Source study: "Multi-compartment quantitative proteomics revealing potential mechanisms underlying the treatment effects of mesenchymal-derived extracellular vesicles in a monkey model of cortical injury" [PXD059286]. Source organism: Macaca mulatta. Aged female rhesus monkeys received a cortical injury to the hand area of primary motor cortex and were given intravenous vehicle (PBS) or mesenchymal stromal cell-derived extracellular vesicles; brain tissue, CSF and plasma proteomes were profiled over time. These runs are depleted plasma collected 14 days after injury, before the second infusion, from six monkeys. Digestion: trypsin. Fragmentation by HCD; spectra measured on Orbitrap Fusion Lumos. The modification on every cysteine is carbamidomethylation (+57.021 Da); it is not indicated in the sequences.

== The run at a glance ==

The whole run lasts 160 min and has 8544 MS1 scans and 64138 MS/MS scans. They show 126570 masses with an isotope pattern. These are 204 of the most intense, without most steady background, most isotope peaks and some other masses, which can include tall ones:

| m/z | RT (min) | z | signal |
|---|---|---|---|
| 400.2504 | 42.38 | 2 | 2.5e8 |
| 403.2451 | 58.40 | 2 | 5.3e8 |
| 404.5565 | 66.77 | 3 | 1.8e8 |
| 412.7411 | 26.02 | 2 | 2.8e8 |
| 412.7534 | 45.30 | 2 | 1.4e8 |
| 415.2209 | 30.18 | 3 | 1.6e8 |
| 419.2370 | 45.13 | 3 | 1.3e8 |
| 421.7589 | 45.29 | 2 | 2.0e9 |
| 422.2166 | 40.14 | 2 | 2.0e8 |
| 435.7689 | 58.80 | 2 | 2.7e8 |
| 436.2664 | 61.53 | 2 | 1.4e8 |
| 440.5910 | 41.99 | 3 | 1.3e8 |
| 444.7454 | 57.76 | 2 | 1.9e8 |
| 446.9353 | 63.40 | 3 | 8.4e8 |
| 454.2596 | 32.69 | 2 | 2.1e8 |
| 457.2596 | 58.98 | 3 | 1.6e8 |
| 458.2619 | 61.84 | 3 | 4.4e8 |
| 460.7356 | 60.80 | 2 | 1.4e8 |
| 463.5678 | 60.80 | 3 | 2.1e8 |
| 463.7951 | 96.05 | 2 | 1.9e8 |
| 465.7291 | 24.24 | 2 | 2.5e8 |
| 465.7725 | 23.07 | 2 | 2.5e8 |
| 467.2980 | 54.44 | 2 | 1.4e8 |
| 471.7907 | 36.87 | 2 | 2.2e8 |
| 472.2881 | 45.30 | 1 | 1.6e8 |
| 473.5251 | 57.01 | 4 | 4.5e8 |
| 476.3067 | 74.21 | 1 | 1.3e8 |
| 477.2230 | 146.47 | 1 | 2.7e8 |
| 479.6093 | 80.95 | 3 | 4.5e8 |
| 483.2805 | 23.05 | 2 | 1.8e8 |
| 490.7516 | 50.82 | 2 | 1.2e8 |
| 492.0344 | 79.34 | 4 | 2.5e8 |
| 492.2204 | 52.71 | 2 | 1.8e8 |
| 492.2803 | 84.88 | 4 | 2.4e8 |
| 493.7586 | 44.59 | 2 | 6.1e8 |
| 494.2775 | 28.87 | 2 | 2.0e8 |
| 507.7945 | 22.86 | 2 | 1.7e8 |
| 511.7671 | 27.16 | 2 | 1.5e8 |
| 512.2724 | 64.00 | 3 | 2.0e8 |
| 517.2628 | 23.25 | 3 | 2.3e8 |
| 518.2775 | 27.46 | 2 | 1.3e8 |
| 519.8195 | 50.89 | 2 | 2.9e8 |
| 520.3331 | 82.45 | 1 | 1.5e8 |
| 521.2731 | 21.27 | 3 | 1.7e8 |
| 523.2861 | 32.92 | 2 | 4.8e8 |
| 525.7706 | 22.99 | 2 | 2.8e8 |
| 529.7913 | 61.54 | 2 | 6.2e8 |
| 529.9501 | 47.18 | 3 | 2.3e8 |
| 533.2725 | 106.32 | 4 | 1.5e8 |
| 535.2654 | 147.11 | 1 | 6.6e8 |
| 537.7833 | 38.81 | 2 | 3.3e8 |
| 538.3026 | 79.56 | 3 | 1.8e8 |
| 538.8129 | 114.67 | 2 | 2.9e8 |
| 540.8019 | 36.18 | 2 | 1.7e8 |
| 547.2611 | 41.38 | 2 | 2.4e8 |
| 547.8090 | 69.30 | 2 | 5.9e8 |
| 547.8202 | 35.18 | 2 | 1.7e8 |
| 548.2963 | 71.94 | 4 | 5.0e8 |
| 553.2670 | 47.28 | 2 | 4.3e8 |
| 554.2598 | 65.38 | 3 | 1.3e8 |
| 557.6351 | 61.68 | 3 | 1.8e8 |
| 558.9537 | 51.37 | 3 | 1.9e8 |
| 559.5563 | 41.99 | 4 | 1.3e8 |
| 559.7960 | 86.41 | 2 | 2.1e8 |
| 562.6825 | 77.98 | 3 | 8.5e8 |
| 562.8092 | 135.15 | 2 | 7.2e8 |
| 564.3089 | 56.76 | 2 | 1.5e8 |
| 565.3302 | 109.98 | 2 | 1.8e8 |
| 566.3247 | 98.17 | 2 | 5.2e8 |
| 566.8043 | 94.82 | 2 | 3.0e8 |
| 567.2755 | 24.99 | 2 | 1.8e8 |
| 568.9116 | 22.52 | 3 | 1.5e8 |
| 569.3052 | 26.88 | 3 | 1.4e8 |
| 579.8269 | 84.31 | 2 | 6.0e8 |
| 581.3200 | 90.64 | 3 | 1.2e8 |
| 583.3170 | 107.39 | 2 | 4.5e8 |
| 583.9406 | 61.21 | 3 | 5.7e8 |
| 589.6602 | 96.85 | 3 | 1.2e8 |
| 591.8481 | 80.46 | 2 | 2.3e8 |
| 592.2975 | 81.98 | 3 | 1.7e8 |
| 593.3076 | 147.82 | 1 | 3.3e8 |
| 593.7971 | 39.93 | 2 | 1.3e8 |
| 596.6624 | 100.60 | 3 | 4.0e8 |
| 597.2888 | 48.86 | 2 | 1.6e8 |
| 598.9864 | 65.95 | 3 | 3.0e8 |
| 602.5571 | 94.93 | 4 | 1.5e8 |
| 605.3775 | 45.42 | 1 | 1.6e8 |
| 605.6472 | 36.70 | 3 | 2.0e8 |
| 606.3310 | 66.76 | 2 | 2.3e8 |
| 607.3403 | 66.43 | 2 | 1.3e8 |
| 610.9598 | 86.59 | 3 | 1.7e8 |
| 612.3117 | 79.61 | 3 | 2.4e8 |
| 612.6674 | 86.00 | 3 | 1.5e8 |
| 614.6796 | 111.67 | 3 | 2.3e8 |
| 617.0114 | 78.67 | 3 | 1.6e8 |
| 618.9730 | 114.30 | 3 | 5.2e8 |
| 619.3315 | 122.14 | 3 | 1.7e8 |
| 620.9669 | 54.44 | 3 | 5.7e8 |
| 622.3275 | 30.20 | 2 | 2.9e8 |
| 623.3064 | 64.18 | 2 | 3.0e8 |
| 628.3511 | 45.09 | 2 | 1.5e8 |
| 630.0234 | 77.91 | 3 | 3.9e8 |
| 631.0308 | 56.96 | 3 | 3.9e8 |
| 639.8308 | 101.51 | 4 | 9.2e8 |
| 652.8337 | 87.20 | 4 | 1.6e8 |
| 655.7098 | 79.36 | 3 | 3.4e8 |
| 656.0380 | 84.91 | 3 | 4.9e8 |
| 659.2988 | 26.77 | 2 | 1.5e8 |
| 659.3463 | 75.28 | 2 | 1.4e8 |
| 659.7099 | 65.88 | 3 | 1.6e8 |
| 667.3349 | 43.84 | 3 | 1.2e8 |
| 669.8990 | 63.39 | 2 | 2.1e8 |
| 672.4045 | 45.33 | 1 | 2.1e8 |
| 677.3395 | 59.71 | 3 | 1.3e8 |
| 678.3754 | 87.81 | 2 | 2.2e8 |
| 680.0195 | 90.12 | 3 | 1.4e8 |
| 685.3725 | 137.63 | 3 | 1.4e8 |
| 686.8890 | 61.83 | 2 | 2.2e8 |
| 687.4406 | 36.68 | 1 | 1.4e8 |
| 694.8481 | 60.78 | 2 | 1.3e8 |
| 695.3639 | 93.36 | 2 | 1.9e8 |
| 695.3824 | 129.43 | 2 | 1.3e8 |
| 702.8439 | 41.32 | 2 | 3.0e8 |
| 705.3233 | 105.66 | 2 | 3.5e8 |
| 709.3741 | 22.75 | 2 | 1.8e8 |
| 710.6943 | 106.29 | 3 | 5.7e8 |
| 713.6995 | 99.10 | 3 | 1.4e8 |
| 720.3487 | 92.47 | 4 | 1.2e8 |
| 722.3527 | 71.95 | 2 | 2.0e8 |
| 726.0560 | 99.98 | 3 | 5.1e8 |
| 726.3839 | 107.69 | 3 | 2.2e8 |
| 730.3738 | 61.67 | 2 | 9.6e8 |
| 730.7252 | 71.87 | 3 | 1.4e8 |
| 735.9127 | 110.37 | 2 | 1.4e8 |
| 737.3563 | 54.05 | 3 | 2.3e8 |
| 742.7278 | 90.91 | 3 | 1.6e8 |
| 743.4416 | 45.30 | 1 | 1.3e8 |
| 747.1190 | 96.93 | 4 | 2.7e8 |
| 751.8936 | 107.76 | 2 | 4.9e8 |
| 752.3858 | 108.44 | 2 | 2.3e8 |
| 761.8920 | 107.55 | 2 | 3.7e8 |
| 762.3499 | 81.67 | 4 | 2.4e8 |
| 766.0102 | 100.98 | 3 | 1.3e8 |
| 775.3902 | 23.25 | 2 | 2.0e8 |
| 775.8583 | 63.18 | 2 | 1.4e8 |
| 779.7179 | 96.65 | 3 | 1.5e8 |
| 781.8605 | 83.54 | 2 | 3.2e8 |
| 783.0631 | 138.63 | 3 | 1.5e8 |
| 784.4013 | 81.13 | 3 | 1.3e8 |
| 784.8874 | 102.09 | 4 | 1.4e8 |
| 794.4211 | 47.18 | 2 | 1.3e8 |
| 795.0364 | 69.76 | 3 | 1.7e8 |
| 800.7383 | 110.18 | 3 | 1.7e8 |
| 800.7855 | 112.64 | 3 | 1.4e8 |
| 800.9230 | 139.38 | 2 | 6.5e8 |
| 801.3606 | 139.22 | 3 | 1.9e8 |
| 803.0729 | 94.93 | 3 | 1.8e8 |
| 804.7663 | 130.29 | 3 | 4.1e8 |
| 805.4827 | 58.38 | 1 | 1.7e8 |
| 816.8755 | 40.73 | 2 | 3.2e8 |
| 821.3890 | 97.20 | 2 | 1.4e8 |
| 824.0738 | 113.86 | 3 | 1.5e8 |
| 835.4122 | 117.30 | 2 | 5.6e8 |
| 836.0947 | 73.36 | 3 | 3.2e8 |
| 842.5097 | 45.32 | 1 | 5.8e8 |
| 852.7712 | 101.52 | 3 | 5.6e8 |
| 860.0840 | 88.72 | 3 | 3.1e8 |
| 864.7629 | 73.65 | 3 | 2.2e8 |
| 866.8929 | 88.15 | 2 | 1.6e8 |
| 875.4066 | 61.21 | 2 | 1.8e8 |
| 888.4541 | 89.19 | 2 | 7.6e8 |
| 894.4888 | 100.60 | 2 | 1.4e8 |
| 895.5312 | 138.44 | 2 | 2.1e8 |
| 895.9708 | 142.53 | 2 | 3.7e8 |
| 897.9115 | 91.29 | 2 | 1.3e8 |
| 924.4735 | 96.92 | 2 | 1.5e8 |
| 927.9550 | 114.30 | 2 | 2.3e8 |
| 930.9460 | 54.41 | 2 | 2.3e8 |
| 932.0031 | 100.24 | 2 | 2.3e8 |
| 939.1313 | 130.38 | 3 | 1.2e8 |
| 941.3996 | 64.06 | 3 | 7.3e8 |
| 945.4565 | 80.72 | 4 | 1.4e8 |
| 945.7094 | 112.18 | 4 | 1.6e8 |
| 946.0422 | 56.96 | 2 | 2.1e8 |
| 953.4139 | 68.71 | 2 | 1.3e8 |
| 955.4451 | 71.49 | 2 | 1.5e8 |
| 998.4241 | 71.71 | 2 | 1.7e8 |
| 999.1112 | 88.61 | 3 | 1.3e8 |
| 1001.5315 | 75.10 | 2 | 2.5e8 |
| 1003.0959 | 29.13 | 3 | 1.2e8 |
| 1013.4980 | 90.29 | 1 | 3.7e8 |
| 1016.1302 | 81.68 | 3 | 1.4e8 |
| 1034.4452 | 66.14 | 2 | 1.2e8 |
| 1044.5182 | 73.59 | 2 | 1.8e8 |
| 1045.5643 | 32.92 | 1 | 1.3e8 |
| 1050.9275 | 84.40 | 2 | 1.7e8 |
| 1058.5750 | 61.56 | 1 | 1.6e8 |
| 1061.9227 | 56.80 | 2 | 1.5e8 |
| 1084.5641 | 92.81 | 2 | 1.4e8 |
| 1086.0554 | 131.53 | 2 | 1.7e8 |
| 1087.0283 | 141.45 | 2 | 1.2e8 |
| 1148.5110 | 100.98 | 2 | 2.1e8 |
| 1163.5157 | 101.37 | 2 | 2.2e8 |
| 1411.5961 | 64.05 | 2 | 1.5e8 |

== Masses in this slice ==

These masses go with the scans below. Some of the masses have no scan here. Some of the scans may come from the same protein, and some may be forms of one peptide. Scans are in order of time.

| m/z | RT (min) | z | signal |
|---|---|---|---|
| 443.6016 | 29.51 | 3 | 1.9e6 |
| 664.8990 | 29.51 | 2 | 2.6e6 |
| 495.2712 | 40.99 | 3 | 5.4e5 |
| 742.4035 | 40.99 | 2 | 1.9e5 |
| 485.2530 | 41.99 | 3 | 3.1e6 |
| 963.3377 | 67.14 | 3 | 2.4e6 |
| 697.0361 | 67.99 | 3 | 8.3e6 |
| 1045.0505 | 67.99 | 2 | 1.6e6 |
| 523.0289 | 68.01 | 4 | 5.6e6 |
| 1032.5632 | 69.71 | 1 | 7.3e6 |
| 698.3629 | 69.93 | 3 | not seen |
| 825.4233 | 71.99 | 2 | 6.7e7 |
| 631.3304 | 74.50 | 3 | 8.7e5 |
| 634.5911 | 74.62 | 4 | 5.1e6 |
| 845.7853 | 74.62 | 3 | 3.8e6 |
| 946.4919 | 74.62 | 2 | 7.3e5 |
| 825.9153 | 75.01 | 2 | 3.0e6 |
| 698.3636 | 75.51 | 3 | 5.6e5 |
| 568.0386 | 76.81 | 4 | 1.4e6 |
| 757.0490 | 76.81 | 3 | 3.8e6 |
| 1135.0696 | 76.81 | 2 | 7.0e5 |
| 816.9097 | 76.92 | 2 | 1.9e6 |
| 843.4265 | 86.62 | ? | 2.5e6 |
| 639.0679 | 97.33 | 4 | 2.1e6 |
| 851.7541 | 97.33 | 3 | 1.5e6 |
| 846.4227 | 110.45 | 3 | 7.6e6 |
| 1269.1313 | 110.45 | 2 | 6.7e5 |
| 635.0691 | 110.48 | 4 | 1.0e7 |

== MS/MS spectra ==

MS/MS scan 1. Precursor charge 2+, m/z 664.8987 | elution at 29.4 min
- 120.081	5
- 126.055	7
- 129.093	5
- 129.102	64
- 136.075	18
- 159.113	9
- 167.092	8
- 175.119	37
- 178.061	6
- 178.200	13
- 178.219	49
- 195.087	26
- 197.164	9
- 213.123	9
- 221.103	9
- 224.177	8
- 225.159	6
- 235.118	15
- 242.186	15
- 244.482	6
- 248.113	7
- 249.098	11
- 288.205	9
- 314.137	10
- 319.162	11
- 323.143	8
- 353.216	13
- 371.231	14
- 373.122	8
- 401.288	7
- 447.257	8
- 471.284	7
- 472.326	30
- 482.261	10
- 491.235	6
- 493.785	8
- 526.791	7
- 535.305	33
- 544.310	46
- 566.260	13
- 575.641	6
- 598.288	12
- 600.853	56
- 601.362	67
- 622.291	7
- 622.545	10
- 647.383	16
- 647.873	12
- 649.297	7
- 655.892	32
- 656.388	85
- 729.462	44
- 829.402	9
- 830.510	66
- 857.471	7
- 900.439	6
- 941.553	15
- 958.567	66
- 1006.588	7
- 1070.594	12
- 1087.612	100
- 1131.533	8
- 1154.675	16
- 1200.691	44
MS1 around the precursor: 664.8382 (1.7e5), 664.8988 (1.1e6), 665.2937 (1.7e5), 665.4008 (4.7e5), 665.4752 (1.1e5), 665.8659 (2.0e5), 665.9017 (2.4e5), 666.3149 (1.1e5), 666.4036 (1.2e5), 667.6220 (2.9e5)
Sequences that fit:
* KLEQTKEALLR, near certain, 99%
Peak labels: 175.119 y1, 288.205 y2, 401.288 y3, 472.326 y4, 601.362 y5, 729.462 y6, 830.510 y7, 958.567 y8, 1087.612 y9, 544.310 y9²⁺, 1200.691 y10, 600.853 y10²⁺, 242.186 b2, 371.231 b3, 857.471 b7, 1154.675 b10, 941.553 y8-NH3, 1070.594 y9-NH3, 535.305 y9-H2O²⁺, 224.177 b2-H2O, 225.159 b2-NH3, 353.216 b3-H2O, 482.261 b4-NH3, 655.892 prec-H2O²⁺, 656.388 prec-NH3²⁺

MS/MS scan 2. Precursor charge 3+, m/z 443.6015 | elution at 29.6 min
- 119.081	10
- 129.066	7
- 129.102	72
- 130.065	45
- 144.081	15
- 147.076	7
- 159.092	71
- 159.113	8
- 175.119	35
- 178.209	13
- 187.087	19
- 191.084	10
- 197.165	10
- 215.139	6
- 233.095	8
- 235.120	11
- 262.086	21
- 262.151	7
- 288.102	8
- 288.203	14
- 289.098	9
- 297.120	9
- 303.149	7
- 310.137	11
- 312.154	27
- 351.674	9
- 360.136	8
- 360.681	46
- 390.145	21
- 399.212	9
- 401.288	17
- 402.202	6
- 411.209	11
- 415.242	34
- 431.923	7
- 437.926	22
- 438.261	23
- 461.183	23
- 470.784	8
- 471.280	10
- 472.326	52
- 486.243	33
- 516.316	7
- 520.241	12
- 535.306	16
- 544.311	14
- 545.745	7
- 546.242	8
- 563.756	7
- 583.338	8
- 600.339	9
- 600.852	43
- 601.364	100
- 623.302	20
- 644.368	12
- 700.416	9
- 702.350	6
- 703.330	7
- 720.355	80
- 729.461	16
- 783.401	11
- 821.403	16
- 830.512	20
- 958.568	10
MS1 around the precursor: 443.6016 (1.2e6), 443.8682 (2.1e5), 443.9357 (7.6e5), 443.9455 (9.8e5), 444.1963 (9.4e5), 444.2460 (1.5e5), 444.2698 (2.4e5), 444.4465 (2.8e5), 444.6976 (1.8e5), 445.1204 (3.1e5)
Same neutral mass as scan 1, at another charge and at about the same time. Recurring here: scan 1's y3, y4, y5, y6, y7, y8, y9²⁺ and y10²⁺.
Sequences that fit:
* KLEQTKEALLR, near certain, 99%
Peak labels: 175.119 y1, 288.203 y2, 401.288 y3, 472.326 y4, 601.364 y5, 729.461 y6, 830.512 y7, 958.568 y8, 544.311 y9²⁺, 600.852 y10²⁺, 600.339 b5, 470.784 y8-H2O²⁺, 471.280 y8-NH3²⁺, 535.306 y9-H2O²⁺, 437.926 prec-NH3³⁺, 438.261 prec-NH3³⁺ M+1
Probable second peptide in the scan: TCQAWSSMTPHSHSR (4+), giving 262.086 b2, 262.151 y2, 390.145 b3, 399.212 y3, 461.183 b4, 486.243 y4, 623.302 y5, 720.355 y6, 821.403 y7

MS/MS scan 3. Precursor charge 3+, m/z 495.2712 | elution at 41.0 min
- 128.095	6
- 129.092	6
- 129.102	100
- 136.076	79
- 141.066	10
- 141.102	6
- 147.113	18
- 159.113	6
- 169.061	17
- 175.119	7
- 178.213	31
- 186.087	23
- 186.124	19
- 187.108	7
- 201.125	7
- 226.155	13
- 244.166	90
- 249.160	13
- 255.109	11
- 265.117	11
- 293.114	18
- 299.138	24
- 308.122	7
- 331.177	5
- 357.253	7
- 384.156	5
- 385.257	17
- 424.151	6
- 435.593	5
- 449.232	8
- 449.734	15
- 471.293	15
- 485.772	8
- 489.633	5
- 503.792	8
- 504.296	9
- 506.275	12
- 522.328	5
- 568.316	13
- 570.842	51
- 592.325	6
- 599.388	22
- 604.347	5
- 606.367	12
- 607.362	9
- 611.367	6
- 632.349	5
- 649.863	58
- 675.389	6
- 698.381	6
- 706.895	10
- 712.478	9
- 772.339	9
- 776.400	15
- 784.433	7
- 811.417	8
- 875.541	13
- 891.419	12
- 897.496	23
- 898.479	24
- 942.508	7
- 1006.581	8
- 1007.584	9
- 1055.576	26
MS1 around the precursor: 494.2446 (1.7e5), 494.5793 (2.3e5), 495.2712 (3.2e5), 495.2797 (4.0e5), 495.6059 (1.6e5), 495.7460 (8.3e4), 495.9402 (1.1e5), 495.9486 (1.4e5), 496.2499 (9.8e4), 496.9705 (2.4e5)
Sequences that fit:
* GKYEMYLKVQPK, near certain, 99%
Peak labels: 147.113 y1, 244.166 y2, 471.293 y4, 599.388 y5, 712.478 y6, 875.541 y7, 1006.581 y8, 503.792 y8²⁺, 568.316 y9²⁺, 186.124 b2, 772.339 b6, 129.102 y1-H2O, 226.155 y2-H2O, 331.177 b3-H2O, 424.151 internal YEM, 136.076 immonium Y, 504.296 y8²⁺ M+1, 1007.584 y8 M+1

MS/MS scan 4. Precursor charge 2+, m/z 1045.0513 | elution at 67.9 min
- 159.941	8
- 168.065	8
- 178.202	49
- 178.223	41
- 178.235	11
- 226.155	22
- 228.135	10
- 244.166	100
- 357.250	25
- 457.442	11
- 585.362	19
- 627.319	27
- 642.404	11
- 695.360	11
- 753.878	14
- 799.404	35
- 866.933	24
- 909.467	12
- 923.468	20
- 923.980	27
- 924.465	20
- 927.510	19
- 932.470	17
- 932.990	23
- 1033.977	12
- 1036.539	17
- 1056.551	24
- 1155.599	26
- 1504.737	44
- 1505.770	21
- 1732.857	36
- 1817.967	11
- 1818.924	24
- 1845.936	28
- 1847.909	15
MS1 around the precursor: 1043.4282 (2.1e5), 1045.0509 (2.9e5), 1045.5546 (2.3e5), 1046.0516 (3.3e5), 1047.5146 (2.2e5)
Sequences that fit:
* AVNRADTAKEVSFDVELPK, near certain, 99%
Peak labels: 244.166 y2, 357.250 y3, 585.362 y5, 627.319 b6, 799.404 b8, 927.510 b9, 1056.551 b10, 1155.599 b11, 695.360 b13²⁺, 1504.737 b14, 1732.857 b16, 866.933 b16²⁺, 1845.936 b17, 923.468 b17²⁺, 226.155 y2-H2O, 1036.539 prec-NH3²⁺

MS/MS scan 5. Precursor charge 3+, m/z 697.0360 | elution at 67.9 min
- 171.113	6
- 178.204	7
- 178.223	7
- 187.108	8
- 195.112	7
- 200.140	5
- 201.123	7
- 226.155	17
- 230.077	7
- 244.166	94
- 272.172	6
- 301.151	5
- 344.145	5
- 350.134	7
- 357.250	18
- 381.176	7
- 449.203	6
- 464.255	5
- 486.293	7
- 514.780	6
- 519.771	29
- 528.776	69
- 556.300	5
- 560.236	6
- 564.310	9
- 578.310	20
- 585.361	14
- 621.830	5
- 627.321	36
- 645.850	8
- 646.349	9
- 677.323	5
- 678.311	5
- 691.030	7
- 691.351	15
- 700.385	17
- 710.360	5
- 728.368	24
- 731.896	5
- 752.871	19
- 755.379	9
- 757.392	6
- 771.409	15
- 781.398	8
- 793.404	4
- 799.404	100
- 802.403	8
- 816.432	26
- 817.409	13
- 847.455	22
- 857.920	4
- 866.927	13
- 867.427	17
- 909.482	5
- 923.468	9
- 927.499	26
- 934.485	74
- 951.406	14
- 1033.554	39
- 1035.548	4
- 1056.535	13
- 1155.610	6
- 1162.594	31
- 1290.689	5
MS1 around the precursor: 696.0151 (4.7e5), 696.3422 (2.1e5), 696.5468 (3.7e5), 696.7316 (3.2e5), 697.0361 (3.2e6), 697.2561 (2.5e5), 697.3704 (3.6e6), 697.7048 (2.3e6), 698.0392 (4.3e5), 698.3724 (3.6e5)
The same neutral mass as scan 4, at another charge and at about the same time. The peaks in common include that scan's b9, b10, b11, b16²⁺, b17²⁺, y2, y3 and y5.
Sequences that fit:
* AVNRADTAKEVSFDVELPK, near certain, 99%
Peak labels: 244.166 y2, 357.250 y3, 486.293 y4, 585.361 y5, 700.385 y6, 847.455 y7, 934.485 y8, 1033.554 y9, 1162.594 y10, 1290.689 y11, 645.850 y11²⁺, 731.896 y13²⁺, 171.113 b2, 627.321 b6, 728.368 b7, 799.404 b8, 927.499 b9, 464.255 b9²⁺, 1056.535 b10, 528.776 b10²⁺, 1155.610 b11, 578.310 b11²⁺, 621.830 b12²⁺, 752.871 b14²⁺, 802.403 b15²⁺, 866.927 b16²⁺, 923.468 b17²⁺, 226.155 y2-H2O, 710.360 b7-H2O, 781.398 b8-H2O, 909.482 b9-H2O, 519.771 b10-H2O²⁺, 793.404 b15-H2O²⁺, 857.920 b16-H2O²⁺, 771.409 a8, 691.030 prec-H2O³⁺, 691.351 prec-NH3³⁺, 187.108 internal VS, 200.140 internal AK, 344.145 internal DVE, 350.134 internal SFD, 449.203 internal VSFD, 646.349 y11²⁺ M+1, 867.427 b16²⁺ M+1

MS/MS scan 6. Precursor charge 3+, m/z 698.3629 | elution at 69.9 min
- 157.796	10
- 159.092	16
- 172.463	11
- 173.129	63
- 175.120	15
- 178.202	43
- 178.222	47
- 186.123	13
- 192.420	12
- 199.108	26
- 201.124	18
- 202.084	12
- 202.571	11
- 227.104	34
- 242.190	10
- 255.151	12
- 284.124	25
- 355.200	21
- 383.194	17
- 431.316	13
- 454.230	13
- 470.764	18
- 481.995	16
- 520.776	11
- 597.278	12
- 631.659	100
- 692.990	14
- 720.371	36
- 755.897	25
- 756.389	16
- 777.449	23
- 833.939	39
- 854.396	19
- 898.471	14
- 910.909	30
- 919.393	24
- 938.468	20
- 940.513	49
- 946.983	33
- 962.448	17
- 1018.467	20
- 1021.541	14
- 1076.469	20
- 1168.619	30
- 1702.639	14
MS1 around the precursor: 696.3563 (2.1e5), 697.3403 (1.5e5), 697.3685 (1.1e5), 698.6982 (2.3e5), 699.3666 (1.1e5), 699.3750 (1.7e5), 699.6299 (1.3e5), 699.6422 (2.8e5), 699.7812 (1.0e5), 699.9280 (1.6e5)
Sequences that fit:
* SLPEGVAN(deam)GVEVYSTKINSK, very likely, 85%
* anything else, long shot, 15%
Peak labels: 777.449 y7, 940.513 y8, 470.764 y8²⁺, 1168.619 y10, 720.371 y13²⁺, 755.897 y14²⁺, 833.939 y16²⁺, 898.471 y17²⁺, 946.983 y18²⁺, 631.659 y18³⁺, 201.124 b2, 938.468 y18-NH3²⁺, 173.129 a2, 284.124 internal PEG, 383.194 internal PEGV, 454.230 internal PEGVA

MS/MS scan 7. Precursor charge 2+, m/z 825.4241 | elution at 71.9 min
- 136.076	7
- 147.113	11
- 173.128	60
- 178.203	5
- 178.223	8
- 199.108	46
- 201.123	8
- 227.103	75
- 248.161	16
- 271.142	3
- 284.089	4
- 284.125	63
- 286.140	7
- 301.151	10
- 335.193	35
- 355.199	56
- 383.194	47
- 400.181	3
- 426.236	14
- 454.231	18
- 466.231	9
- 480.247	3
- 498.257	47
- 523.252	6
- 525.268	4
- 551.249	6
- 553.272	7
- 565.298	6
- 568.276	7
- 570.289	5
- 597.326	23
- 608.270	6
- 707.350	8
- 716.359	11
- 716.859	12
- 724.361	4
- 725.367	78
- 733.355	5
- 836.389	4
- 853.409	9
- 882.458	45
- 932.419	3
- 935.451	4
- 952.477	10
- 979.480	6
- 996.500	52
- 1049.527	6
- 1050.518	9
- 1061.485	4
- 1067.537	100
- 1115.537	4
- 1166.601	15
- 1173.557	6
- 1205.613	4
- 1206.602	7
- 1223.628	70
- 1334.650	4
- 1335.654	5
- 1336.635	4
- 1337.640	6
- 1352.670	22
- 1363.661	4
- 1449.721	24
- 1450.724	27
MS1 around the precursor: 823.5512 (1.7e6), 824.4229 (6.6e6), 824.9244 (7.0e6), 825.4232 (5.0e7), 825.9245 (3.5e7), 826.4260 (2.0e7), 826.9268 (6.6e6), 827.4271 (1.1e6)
Sequences that fit:
* SLPEGVANGVEVYSTK, near certain, 99%
Peak labels: 147.113 y1, 248.161 y2, 335.193 y3, 498.257 y4, 597.326 y5, 882.458 y8, 996.500 y9, 1067.537 y10, 1166.601 y11, 1223.628 y12, 1352.670 y13, 1449.721 y14, 725.367 y14²⁺, 201.123 b2, 480.247 y4-H2O, 979.480 y9-NH3, 1049.527 y10-H2O, 1050.518 y10-NH3, 525.268 y10-H2O²⁺, 1205.613 y12-H2O, 1206.602 y12-NH3, 1334.650 y13-H2O, 1335.654 y13-NH3, 716.359 y14-H2O²⁺, 716.859 y14-NH3²⁺, 466.231 b5-H2O, 565.298 b6-H2O, 173.128 a2, 199.108 internal PE-CO, 227.103 internal PE, 271.142 internal NGV, 284.125 internal PEG, 286.140 internal EGV, 383.194 internal PEGV, 400.181 internal NGVE, 454.231 internal PEGVA, 568.276 internal PEGVAN, 136.076 immonium Y, 1450.724 y14 M+1

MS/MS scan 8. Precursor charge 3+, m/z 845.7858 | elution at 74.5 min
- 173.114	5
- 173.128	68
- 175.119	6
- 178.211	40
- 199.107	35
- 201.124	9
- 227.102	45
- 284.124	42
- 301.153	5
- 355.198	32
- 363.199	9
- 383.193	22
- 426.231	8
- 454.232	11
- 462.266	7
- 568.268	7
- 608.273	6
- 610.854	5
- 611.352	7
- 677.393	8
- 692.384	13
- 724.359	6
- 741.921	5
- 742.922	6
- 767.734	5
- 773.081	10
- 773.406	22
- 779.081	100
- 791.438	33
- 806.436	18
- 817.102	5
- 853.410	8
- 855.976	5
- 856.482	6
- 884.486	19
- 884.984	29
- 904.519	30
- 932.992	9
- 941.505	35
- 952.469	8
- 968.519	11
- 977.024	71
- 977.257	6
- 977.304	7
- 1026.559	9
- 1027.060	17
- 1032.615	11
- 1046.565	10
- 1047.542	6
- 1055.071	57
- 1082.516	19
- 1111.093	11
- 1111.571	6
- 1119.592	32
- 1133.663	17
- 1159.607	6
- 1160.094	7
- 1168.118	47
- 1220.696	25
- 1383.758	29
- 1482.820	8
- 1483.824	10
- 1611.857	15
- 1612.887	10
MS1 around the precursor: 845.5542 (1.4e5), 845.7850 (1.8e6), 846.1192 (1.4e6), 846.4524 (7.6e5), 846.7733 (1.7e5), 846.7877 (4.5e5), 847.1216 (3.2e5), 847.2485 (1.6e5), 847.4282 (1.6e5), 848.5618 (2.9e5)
Relative to scan 7, this peptide measures about 885.50 Da heavier. Recurring here: scan 7's b2. Moved by the same mass: that scan's y1 to 1032.615 (y9 here), y2 to 1133.663 (y10 here), y3 to 1220.696 (y11 here), y4 to 1383.758 (y12 here), y5 to 1482.820 (y13 here).
Sequences that fit:
* SLPEGVANGVEVYSTKINSKVTSR, near certain, 99%
Peak labels: 175.119 y1, 363.199 y3, 462.266 y4, 677.393 y6, 791.438 y7, 904.519 y8, 1032.615 y9, 1133.663 y10, 1220.696 y11, 610.854 y11²⁺, 1383.758 y12, 692.384 y12²⁺, 1482.820 y13, 741.921 y13²⁺, 1611.857 y14, 806.436 y14²⁺, 855.976 y15²⁺, 884.486 y16²⁺, 941.505 y17²⁺, 977.024 y18²⁺, 1026.559 y19²⁺, 1055.071 y20²⁺, 1119.592 y21²⁺, 1168.118 y22²⁺, 779.081 y22³⁺, 201.124 b2, 932.992 y17-NH3²⁺, 968.519 y18-NH3²⁺, 1046.565 y20-NH3²⁺, 1159.607 y22-NH3²⁺, 173.128 a2, 199.107 internal PE-CO, 227.102 internal PE, 284.124 internal PEG, 383.193 internal PEGV, 454.232 internal PEGVA, 568.268 internal PEGVAN, 611.352 y11²⁺ M+1, 856.482 y15²⁺ M+1, 884.984 y16²⁺ M+1, 1027.060 y19²⁺ M+1, 1483.824 y13 M+1

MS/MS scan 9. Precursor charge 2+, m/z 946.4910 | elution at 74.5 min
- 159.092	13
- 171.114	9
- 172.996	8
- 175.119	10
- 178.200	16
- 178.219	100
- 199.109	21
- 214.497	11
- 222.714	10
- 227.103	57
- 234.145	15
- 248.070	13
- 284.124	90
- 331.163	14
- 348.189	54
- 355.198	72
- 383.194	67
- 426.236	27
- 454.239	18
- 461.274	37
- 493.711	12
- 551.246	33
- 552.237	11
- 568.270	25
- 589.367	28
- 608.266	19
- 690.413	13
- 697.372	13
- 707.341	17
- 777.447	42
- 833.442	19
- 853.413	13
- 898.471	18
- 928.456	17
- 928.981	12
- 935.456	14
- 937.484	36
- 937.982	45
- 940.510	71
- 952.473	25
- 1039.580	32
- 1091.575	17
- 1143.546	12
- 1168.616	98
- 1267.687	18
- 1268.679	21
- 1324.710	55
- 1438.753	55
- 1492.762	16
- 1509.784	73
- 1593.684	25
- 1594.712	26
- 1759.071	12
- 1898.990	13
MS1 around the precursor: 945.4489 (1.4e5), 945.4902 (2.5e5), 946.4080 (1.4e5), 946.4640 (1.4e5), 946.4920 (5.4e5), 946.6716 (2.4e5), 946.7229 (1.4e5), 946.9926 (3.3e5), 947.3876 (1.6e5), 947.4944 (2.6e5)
Relative to scan 6, the neutral mass is about 201.10 Da lighter. The peaks in common include scan 6's y7, y8 and y10.
Sequences that fit:
* PEGVANGVEVYSTKINSK, near certain, 99%
Peak labels: 234.145 y2, 348.189 y3, 461.274 y4, 589.367 y5, 690.413 y6, 777.447 y7, 940.510 y8, 1039.580 y9, 1168.616 y10, 1267.687 y11, 1324.710 y12, 1438.753 y13, 1509.784 y14, 833.442 y16²⁺, 227.103 b2, 284.124 b3, 383.194 b4, 568.270 b6, 853.413 b9, 952.473 b10, 331.163 y3-NH3, 1492.762 y14-NH3, 551.246 b6-NH3, 608.266 b7-NH3, 707.341 b8-NH3, 935.456 b10-NH3, 199.109 a2, 355.198 a4, 937.484 prec-H2O²⁺, 937.982 prec-NH3²⁺, 171.114 internal VA

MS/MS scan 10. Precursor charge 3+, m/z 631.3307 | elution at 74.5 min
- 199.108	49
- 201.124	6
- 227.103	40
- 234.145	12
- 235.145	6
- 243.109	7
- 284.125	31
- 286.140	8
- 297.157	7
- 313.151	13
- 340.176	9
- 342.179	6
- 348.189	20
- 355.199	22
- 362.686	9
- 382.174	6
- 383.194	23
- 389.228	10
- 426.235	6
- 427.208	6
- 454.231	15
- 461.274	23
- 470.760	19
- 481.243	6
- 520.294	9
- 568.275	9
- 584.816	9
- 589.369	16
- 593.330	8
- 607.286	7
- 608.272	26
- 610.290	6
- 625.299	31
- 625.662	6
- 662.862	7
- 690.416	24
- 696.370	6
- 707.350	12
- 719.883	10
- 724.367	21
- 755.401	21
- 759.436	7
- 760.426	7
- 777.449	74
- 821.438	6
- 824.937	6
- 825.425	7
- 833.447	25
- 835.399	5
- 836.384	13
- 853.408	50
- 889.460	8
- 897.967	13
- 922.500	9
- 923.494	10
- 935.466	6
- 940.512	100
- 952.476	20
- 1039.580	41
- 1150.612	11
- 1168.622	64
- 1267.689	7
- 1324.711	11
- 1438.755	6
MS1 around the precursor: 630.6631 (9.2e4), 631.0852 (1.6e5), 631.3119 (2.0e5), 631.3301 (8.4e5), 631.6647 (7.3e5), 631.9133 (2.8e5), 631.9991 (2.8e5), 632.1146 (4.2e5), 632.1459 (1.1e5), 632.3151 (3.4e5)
The same neutral mass as scan 9, at another charge and at about the same time. Recurring here: scan 9's y7, y8, y9, y10, y11, y12, y13 and y16²⁺.
Sequences that fit:
* PEGVANGVEVYSTKINSK, near certain, 99%
Peak labels: 234.145 y2, 348.189 y3, 461.274 y4, 589.369 y5, 690.416 y6, 777.449 y7, 389.228 y7²⁺, 940.512 y8, 470.760 y8²⁺, 1039.580 y9, 520.294 y9²⁺, 1168.622 y10, 584.816 y10²⁺, 1267.689 y11, 1324.711 y12, 662.862 y12²⁺, 1438.755 y13, 719.883 y13²⁺, 755.401 y14²⁺, 833.447 y16²⁺, 897.967 y17²⁺, 227.103 b2, 284.125 b3, 383.194 b4, 454.231 b5, 568.275 b6, 625.299 b7, 724.367 b8, 853.408 b9, 952.476 b10, 759.436 y7-H2O, 760.426 y7-NH3, 922.500 y8-H2O, 923.494 y8-NH3, 1150.612 y10-H2O, 824.937 y16-NH3²⁺, 889.460 y17-NH3²⁺, 607.286 b7-H2O, 608.272 b7-NH3, 835.399 b9-H2O, 836.384 b9-NH3, 199.108 a2, 355.199 a4, 426.235 a5, 696.370 a8, 625.662 prec-NH3³⁺, 243.109 internal ANG, 286.140 internal EGV, 342.179 internal GVAN

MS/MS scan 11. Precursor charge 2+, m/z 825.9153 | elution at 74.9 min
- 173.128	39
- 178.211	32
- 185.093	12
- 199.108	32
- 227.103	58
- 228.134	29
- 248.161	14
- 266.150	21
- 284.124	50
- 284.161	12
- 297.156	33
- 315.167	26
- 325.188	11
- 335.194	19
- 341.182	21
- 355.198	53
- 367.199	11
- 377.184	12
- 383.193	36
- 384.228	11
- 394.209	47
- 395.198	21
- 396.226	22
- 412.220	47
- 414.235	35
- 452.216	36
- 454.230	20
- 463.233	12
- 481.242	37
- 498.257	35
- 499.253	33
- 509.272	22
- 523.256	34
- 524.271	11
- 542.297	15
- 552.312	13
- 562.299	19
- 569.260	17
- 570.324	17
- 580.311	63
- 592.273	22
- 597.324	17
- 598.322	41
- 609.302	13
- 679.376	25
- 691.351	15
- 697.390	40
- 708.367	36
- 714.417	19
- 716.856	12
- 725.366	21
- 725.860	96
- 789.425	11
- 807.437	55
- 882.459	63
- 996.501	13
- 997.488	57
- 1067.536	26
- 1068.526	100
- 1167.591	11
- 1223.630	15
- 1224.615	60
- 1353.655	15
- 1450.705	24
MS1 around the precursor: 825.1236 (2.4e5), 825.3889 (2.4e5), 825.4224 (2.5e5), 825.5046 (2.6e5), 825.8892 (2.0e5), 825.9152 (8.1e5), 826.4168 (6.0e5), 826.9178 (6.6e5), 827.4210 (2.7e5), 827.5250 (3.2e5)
Relative to scan 7, the neutral mass is about 0.98 Da heavier. Shared peaks include scan 7's y2, y3, y4, y5 and y8. Shifted by that mass: scan 7's y9 to 997.488, y10 to 1068.526, y11 to 1167.591, y12 to 1224.615, y13 to 1353.655.
Sequences that fit:
* SLPEGVAN(deam)GVEVYSTK, near certain, 98%
Peak labels: 248.161 y2, 335.194 y3, 498.257 y4, 597.324 y5, 882.459 y8, 997.488 y9, 499.253 y9²⁺, 1068.526 y10, 1167.591 y11, 1224.615 y12, 1353.655 y13, 1450.705 y14, 725.860 y14²⁺, 708.367 y6-H2O, 807.437 y7-H2O, 716.856 y14-H2O²⁺, 173.128 a2, 228.134 internal GVA, 284.124 internal PEG, 383.193 internal PEGV, 454.230 internal PEGVA, 569.260 internal PEGVAN(deam)

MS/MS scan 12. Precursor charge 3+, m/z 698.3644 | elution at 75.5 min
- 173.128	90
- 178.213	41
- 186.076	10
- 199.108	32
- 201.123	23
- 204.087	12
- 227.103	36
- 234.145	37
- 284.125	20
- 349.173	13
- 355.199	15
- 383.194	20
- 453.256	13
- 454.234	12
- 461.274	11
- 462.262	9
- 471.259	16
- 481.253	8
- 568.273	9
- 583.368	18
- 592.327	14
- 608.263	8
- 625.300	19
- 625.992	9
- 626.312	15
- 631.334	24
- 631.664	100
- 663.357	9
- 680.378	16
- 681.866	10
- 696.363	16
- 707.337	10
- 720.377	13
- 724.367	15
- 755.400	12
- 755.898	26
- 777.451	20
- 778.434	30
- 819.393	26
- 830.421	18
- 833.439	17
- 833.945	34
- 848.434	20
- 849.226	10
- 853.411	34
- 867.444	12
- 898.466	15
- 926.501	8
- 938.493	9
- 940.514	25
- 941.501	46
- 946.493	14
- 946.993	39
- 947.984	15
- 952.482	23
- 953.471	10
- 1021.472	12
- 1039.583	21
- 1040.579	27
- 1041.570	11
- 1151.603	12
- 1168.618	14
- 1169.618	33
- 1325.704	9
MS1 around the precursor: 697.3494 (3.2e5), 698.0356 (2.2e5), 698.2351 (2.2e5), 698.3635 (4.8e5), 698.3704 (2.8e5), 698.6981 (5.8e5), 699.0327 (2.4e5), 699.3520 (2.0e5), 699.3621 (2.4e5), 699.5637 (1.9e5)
Same precursor as scan 6, but 6 min later. A modification may sit on another residue here, which would move the fragments between the two sites. The peaks in common include scan 6's b2, y13²⁺, y14²⁺, y16²⁺, y17²⁺, y18²⁺ and y18³⁺.
Sequences that fit:
* SLPEGVANGVEVYSTKIN(deam)SK, near certain, 99%
Peak labels: 234.145 y2, 349.173 y3, 462.262 y4, 778.434 y7, 941.501 y8, 471.259 y8²⁺, 1040.579 y9, 1169.618 y10, 1325.704 y12, 663.357 y12²⁺, 720.377 y13²⁺, 755.898 y14²⁺, 833.945 y16²⁺, 898.466 y17²⁺, 946.993 y18²⁺, 631.664 y18³⁺, 201.123 b2, 1151.603 y10-H2O, 938.493 y18-NH3²⁺, 173.128 a2, 284.125 internal PEG, 383.194 internal PEGV, 454.234 internal PEGVA

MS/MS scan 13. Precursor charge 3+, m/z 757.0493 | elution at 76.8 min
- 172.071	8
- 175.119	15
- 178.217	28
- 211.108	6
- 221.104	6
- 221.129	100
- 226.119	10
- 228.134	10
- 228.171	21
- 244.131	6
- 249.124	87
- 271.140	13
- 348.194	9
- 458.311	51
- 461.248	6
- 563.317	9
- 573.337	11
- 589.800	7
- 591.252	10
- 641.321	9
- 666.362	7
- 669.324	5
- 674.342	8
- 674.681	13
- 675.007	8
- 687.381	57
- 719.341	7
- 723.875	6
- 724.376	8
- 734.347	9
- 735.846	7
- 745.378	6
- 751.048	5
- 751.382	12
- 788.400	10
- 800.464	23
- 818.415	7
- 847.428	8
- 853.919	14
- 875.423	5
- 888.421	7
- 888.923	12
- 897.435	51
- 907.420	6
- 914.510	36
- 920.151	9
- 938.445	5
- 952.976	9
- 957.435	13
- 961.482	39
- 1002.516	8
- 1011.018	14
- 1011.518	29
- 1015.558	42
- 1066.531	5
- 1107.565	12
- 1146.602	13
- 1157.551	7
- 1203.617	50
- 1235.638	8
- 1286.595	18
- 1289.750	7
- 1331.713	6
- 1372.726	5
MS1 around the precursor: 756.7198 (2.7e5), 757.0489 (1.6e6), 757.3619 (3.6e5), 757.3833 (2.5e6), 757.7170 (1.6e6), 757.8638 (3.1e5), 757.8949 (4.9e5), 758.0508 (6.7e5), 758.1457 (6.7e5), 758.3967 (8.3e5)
Sequences that fit:
* TFVKSMEDKGMTNINDGLLR, near certain, 99%
Peak labels: 175.119 y1, 458.311 y4, 573.337 y5, 687.381 y6, 800.464 y7, 914.510 y8, 1015.558 y9, 1146.602 y10, 1203.617 y11, 1331.713 y12, 666.362 y12²⁺, 723.875 y13²⁺, 788.400 y14²⁺, 853.919 y15²⁺, 897.435 y16²⁺, 961.482 y17²⁺, 641.321 y17³⁺, 1011.018 y18²⁺, 674.342 y18³⁺, 249.124 b2, 348.194 b3, 563.317 b5, 938.445 b8, 1066.531 b9, 888.421 y16-H2O²⁺, 888.923 y16-NH3²⁺, 952.976 y17-NH3²⁺, 1002.516 y18-NH3²⁺, 669.324 b12-H2O²⁺, 221.129 a2, 751.048 prec-H2O³⁺, 751.382 prec-NH3³⁺, 228.134 internal NI, 228.171 internal VK, 244.131 internal DK, 674.681 y18³⁺ M+1, 724.376 y13²⁺ M+1, 1011.518 y18²⁺ M+1
Probable second peptide in the scan: NGVAQEPVHLDSPAIKHQFLLTGDTQGR (4+), giving 172.071 b2, 271.140 b3, 461.248 y4, 734.347 y7, 847.428 y8, 1235.638 y11

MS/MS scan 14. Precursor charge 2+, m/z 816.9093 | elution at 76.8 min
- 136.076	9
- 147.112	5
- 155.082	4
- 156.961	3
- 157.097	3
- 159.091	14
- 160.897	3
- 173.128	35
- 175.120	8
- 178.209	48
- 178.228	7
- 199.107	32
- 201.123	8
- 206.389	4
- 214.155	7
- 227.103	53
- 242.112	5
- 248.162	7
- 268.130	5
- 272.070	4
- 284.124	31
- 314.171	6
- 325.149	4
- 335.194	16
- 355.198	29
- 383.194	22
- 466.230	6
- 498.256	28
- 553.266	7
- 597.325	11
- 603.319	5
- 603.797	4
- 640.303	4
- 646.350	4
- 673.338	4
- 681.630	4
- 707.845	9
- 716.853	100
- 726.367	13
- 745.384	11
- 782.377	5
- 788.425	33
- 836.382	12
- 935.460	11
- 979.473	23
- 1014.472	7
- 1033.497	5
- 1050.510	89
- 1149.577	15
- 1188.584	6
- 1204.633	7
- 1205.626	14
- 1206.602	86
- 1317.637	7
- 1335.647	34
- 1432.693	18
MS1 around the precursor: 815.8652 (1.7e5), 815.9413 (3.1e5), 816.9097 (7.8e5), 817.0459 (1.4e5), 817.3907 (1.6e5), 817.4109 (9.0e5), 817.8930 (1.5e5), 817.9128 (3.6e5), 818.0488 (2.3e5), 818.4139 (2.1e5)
Against scan 7, this peptide measures about 17.03 Da lighter. Recurring here: scan 7's b2, y1, y2, y3, y4 and y5. Moved by the same mass: scan 7's y9 to 979.473, y10 to 1050.510, y11 to 1149.577, y12 to 1206.602, y13 to 1335.647.
Sequences that fit:
* SLPEGVAN(-nh3)GVEVYSTK, likely, 70%
* anything else, long shot, 30%
Peak labels: 147.112 y1, 248.162 y2, 335.194 y3, 498.256 y4, 597.325 y5, 726.367 y6, 979.473 y9, 1050.510 y10, 1149.577 y11, 1206.602 y12, 603.797 y12²⁺, 1335.647 y13, 1432.693 y14, 716.853 y14²⁺, 201.123 b2, 1188.584 y12-H2O, 1317.637 y13-H2O, 707.845 y14-H2O²⁺, 466.230 b5-H2O, 173.128 a2, 157.097 internal GV, 199.107 internal PE-CO, 227.103 internal PE, 268.130 internal VAN(-nh3), 284.124 internal PEG, 325.149 internal GVAN(-nh3), 383.194 internal PEGV, 136.076 immonium Y

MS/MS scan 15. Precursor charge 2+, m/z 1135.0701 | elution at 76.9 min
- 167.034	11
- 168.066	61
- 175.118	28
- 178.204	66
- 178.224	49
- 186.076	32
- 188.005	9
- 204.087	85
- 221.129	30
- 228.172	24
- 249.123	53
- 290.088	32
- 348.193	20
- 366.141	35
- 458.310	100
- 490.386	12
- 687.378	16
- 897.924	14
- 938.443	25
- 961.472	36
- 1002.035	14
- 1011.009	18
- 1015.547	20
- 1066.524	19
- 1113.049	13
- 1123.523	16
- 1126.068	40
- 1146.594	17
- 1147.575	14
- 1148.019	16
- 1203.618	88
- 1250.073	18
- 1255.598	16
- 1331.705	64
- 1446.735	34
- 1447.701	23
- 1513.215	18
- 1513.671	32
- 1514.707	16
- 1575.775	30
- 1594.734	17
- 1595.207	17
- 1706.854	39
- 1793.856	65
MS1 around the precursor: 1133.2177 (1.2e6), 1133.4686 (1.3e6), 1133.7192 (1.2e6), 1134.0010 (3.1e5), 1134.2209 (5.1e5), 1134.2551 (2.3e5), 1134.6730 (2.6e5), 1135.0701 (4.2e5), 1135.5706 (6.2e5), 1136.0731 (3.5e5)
Same neutral mass as scan 13, at another charge and at about the same time. Shared peaks include that scan's y4, y6, y9, y10, y11, y12, y17²⁺ and y18²⁺.
Sequences that fit:
* TFVKSMEDKGMTNINDGLLR, near certain, 99%
Peak labels: 175.118 y1, 458.310 y4, 687.378 y6, 1015.547 y9, 1146.594 y10, 1203.618 y11, 1331.705 y12, 1446.735 y13, 1575.775 y14, 1793.856 y16, 961.472 y17²⁺, 1011.009 y18²⁺, 249.123 b2, 348.193 b3, 938.443 b8, 1066.524 b9, 1123.523 b10, 221.129 a2, 1126.068 prec-H2O²⁺, 228.172 internal VK

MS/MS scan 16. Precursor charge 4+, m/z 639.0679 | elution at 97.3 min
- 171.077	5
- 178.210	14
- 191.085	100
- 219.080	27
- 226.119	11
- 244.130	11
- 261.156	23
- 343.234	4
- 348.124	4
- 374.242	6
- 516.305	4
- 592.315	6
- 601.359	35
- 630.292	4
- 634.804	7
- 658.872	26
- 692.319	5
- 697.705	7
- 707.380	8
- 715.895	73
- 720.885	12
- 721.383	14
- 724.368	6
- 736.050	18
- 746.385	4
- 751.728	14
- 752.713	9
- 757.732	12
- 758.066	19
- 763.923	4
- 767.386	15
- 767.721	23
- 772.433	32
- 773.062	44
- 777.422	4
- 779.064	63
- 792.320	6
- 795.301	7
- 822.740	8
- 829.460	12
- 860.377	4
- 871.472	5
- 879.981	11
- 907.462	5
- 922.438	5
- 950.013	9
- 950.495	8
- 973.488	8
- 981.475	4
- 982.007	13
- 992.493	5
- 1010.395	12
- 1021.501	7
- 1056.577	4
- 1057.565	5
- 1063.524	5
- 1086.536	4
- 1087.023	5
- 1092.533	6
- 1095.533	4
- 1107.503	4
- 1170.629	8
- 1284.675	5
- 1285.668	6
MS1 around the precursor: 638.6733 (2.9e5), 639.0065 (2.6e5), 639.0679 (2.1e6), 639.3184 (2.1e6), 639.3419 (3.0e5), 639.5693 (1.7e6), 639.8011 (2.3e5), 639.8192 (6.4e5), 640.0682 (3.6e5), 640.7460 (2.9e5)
Sequences that fit:
* SMEDKGM(ox)TNINDGLLRGISMLNK, near certain, 99%
Peak labels: 261.156 y2, 374.242 y3, 592.315 y5, 516.305 y9²⁺, 601.359 y11²⁺, 658.872 y12²⁺, 715.895 y13²⁺, 772.433 y14²⁺, 829.460 y15²⁺, 879.981 y16²⁺, 982.007 y18²⁺, 697.705 y19³⁺, 736.050 y20³⁺, 779.064 y21³⁺, 822.740 y22³⁺, 219.080 b2, 348.124 b3, 795.301 b7, 1010.395 b9, 981.475 b18²⁺, 244.130 y2-NH3, 707.380 y13-NH3²⁺, 763.923 y14-NH3²⁺, 871.472 y16-NH3²⁺, 950.013 y18-CH4SO²⁺, 973.488 y18-NH3²⁺, 191.085 a2, 634.804 prec-NH3⁴⁺

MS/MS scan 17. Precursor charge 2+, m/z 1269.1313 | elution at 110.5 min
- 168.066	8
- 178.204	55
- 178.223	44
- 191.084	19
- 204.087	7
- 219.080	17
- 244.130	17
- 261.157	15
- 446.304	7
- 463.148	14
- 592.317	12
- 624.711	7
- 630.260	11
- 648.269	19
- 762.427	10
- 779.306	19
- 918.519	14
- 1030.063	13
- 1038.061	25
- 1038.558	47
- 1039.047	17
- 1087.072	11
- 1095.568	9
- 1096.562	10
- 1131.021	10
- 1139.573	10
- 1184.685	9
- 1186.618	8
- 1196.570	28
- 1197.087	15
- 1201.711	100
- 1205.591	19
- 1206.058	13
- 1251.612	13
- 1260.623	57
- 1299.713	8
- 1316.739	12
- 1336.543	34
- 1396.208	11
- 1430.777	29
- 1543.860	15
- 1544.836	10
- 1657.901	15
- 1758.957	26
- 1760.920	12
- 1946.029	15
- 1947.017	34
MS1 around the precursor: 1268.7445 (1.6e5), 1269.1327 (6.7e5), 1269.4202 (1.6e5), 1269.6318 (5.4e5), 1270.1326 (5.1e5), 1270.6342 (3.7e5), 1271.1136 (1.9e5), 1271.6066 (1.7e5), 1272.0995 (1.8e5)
Compared with scan 16, the neutral mass is about 15.99 Da lighter. Shared peaks include scan 16's b2, y2 and y5. Moved by the same mass: that scan's b7 to 779.306.
Sequences that fit:
* SMEDKGMTNINDGLLRGISMLNK, near certain, 99%
Peak labels: 261.157 y2, 592.317 y5, 762.427 y7, 918.519 y8, 1201.711 y11, 1316.739 y12, 1430.777 y13, 1543.860 y14, 1657.901 y15, 1758.957 y16, 1947.017 y18, 1038.061 y19²⁺, 1095.568 y20²⁺, 219.080 b2, 463.148 b4, 648.269 b6, 779.306 b7, 1336.543 b12, 244.130 y2-NH3, 1184.685 y11-NH3, 1299.713 y12-NH3, 1087.072 y20-NH3²⁺, 630.260 b6-H2O, 191.084 a2, 1260.623 prec-NH3²⁺, 1038.558 y19²⁺ M+1

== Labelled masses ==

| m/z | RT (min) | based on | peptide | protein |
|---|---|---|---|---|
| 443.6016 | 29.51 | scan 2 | KLEQTKEALLR | ITIH3 |
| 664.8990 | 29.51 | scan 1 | KLEQTKEALLR | ITIH3 |
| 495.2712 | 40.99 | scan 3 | GKYEMYLKVQPK | ITIH3 |
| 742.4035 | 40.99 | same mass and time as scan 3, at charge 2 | GKYEMYLKVQPK | ITIH3 |
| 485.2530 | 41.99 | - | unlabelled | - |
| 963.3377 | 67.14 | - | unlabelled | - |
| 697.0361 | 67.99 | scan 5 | AVNRADTAKEVSFDVELPK | ITIH3 |
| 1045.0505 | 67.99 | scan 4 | AVNRADTAKEVSFDVELPK | ITIH3 |
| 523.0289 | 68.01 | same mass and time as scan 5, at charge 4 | AVNRADTAKEVSFDVELPK | ITIH3 |
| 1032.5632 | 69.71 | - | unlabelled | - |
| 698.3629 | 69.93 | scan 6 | SLPEGVAN(deam)GVEVYSTKINSK | ITIH3 |
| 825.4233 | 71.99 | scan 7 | SLPEGVANGVEVYSTK | ITIH3 |
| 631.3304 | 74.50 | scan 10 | PEGVANGVEVYSTKINSK | ITIH3 |
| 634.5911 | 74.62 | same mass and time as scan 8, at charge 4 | SLPEGVANGVEVYSTKINSKVTSR | ITIH3 |
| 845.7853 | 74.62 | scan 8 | SLPEGVANGVEVYSTKINSKVTSR | ITIH3 |
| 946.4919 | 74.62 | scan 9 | PEGVANGVEVYSTKINSK | ITIH3 |
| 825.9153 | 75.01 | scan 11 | SLPEGVAN(deam)GVEVYSTK | ITIH3 |
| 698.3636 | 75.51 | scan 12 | SLPEGVANGVEVYSTKIN(deam)SK | ITIH3 |
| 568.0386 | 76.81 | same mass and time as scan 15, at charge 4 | TFVKSMEDKGMTNINDGLLR | ITIH3 |
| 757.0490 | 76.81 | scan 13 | TFVKSMEDKGMTNINDGLLR | ITIH3 |
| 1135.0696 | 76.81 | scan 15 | TFVKSMEDKGMTNINDGLLR | ITIH3 |
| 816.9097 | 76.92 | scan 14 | SLPEGVAN(-nh3)GVEVYSTK (uncertain) | ITIH3, if the peptide is right |
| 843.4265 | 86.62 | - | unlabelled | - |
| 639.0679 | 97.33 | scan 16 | SMEDKGM(ox)TNINDGLLRGISMLNK | ITIH3 |
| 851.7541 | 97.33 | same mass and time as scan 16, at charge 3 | SMEDKGM(ox)TNINDGLLRGISMLNK | ITIH3 |
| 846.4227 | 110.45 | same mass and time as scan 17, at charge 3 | SMEDKGMTNINDGLLRGISMLNK | ITIH3 |
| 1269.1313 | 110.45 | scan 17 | SMEDKGMTNINDGLLRGISMLNK | ITIH3 |
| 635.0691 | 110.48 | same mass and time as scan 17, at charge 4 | SMEDKGMTNINDGLLRGISMLNK | ITIH3 |

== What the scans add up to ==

- Scans 1, 2, 3, 4, 5, 6, 7, 8, 9, 10, 11, 12, 13, 15, 16 and 17: 9 peptides of Inter-alpha-trypsin inhibitor heavy chain H3 (ITIH3, F7GAT4). These scans cover residues 34-57, 67-85, 165-176, 299-309 and 349-375 of its 891 residues. Scan 14 may belong here too.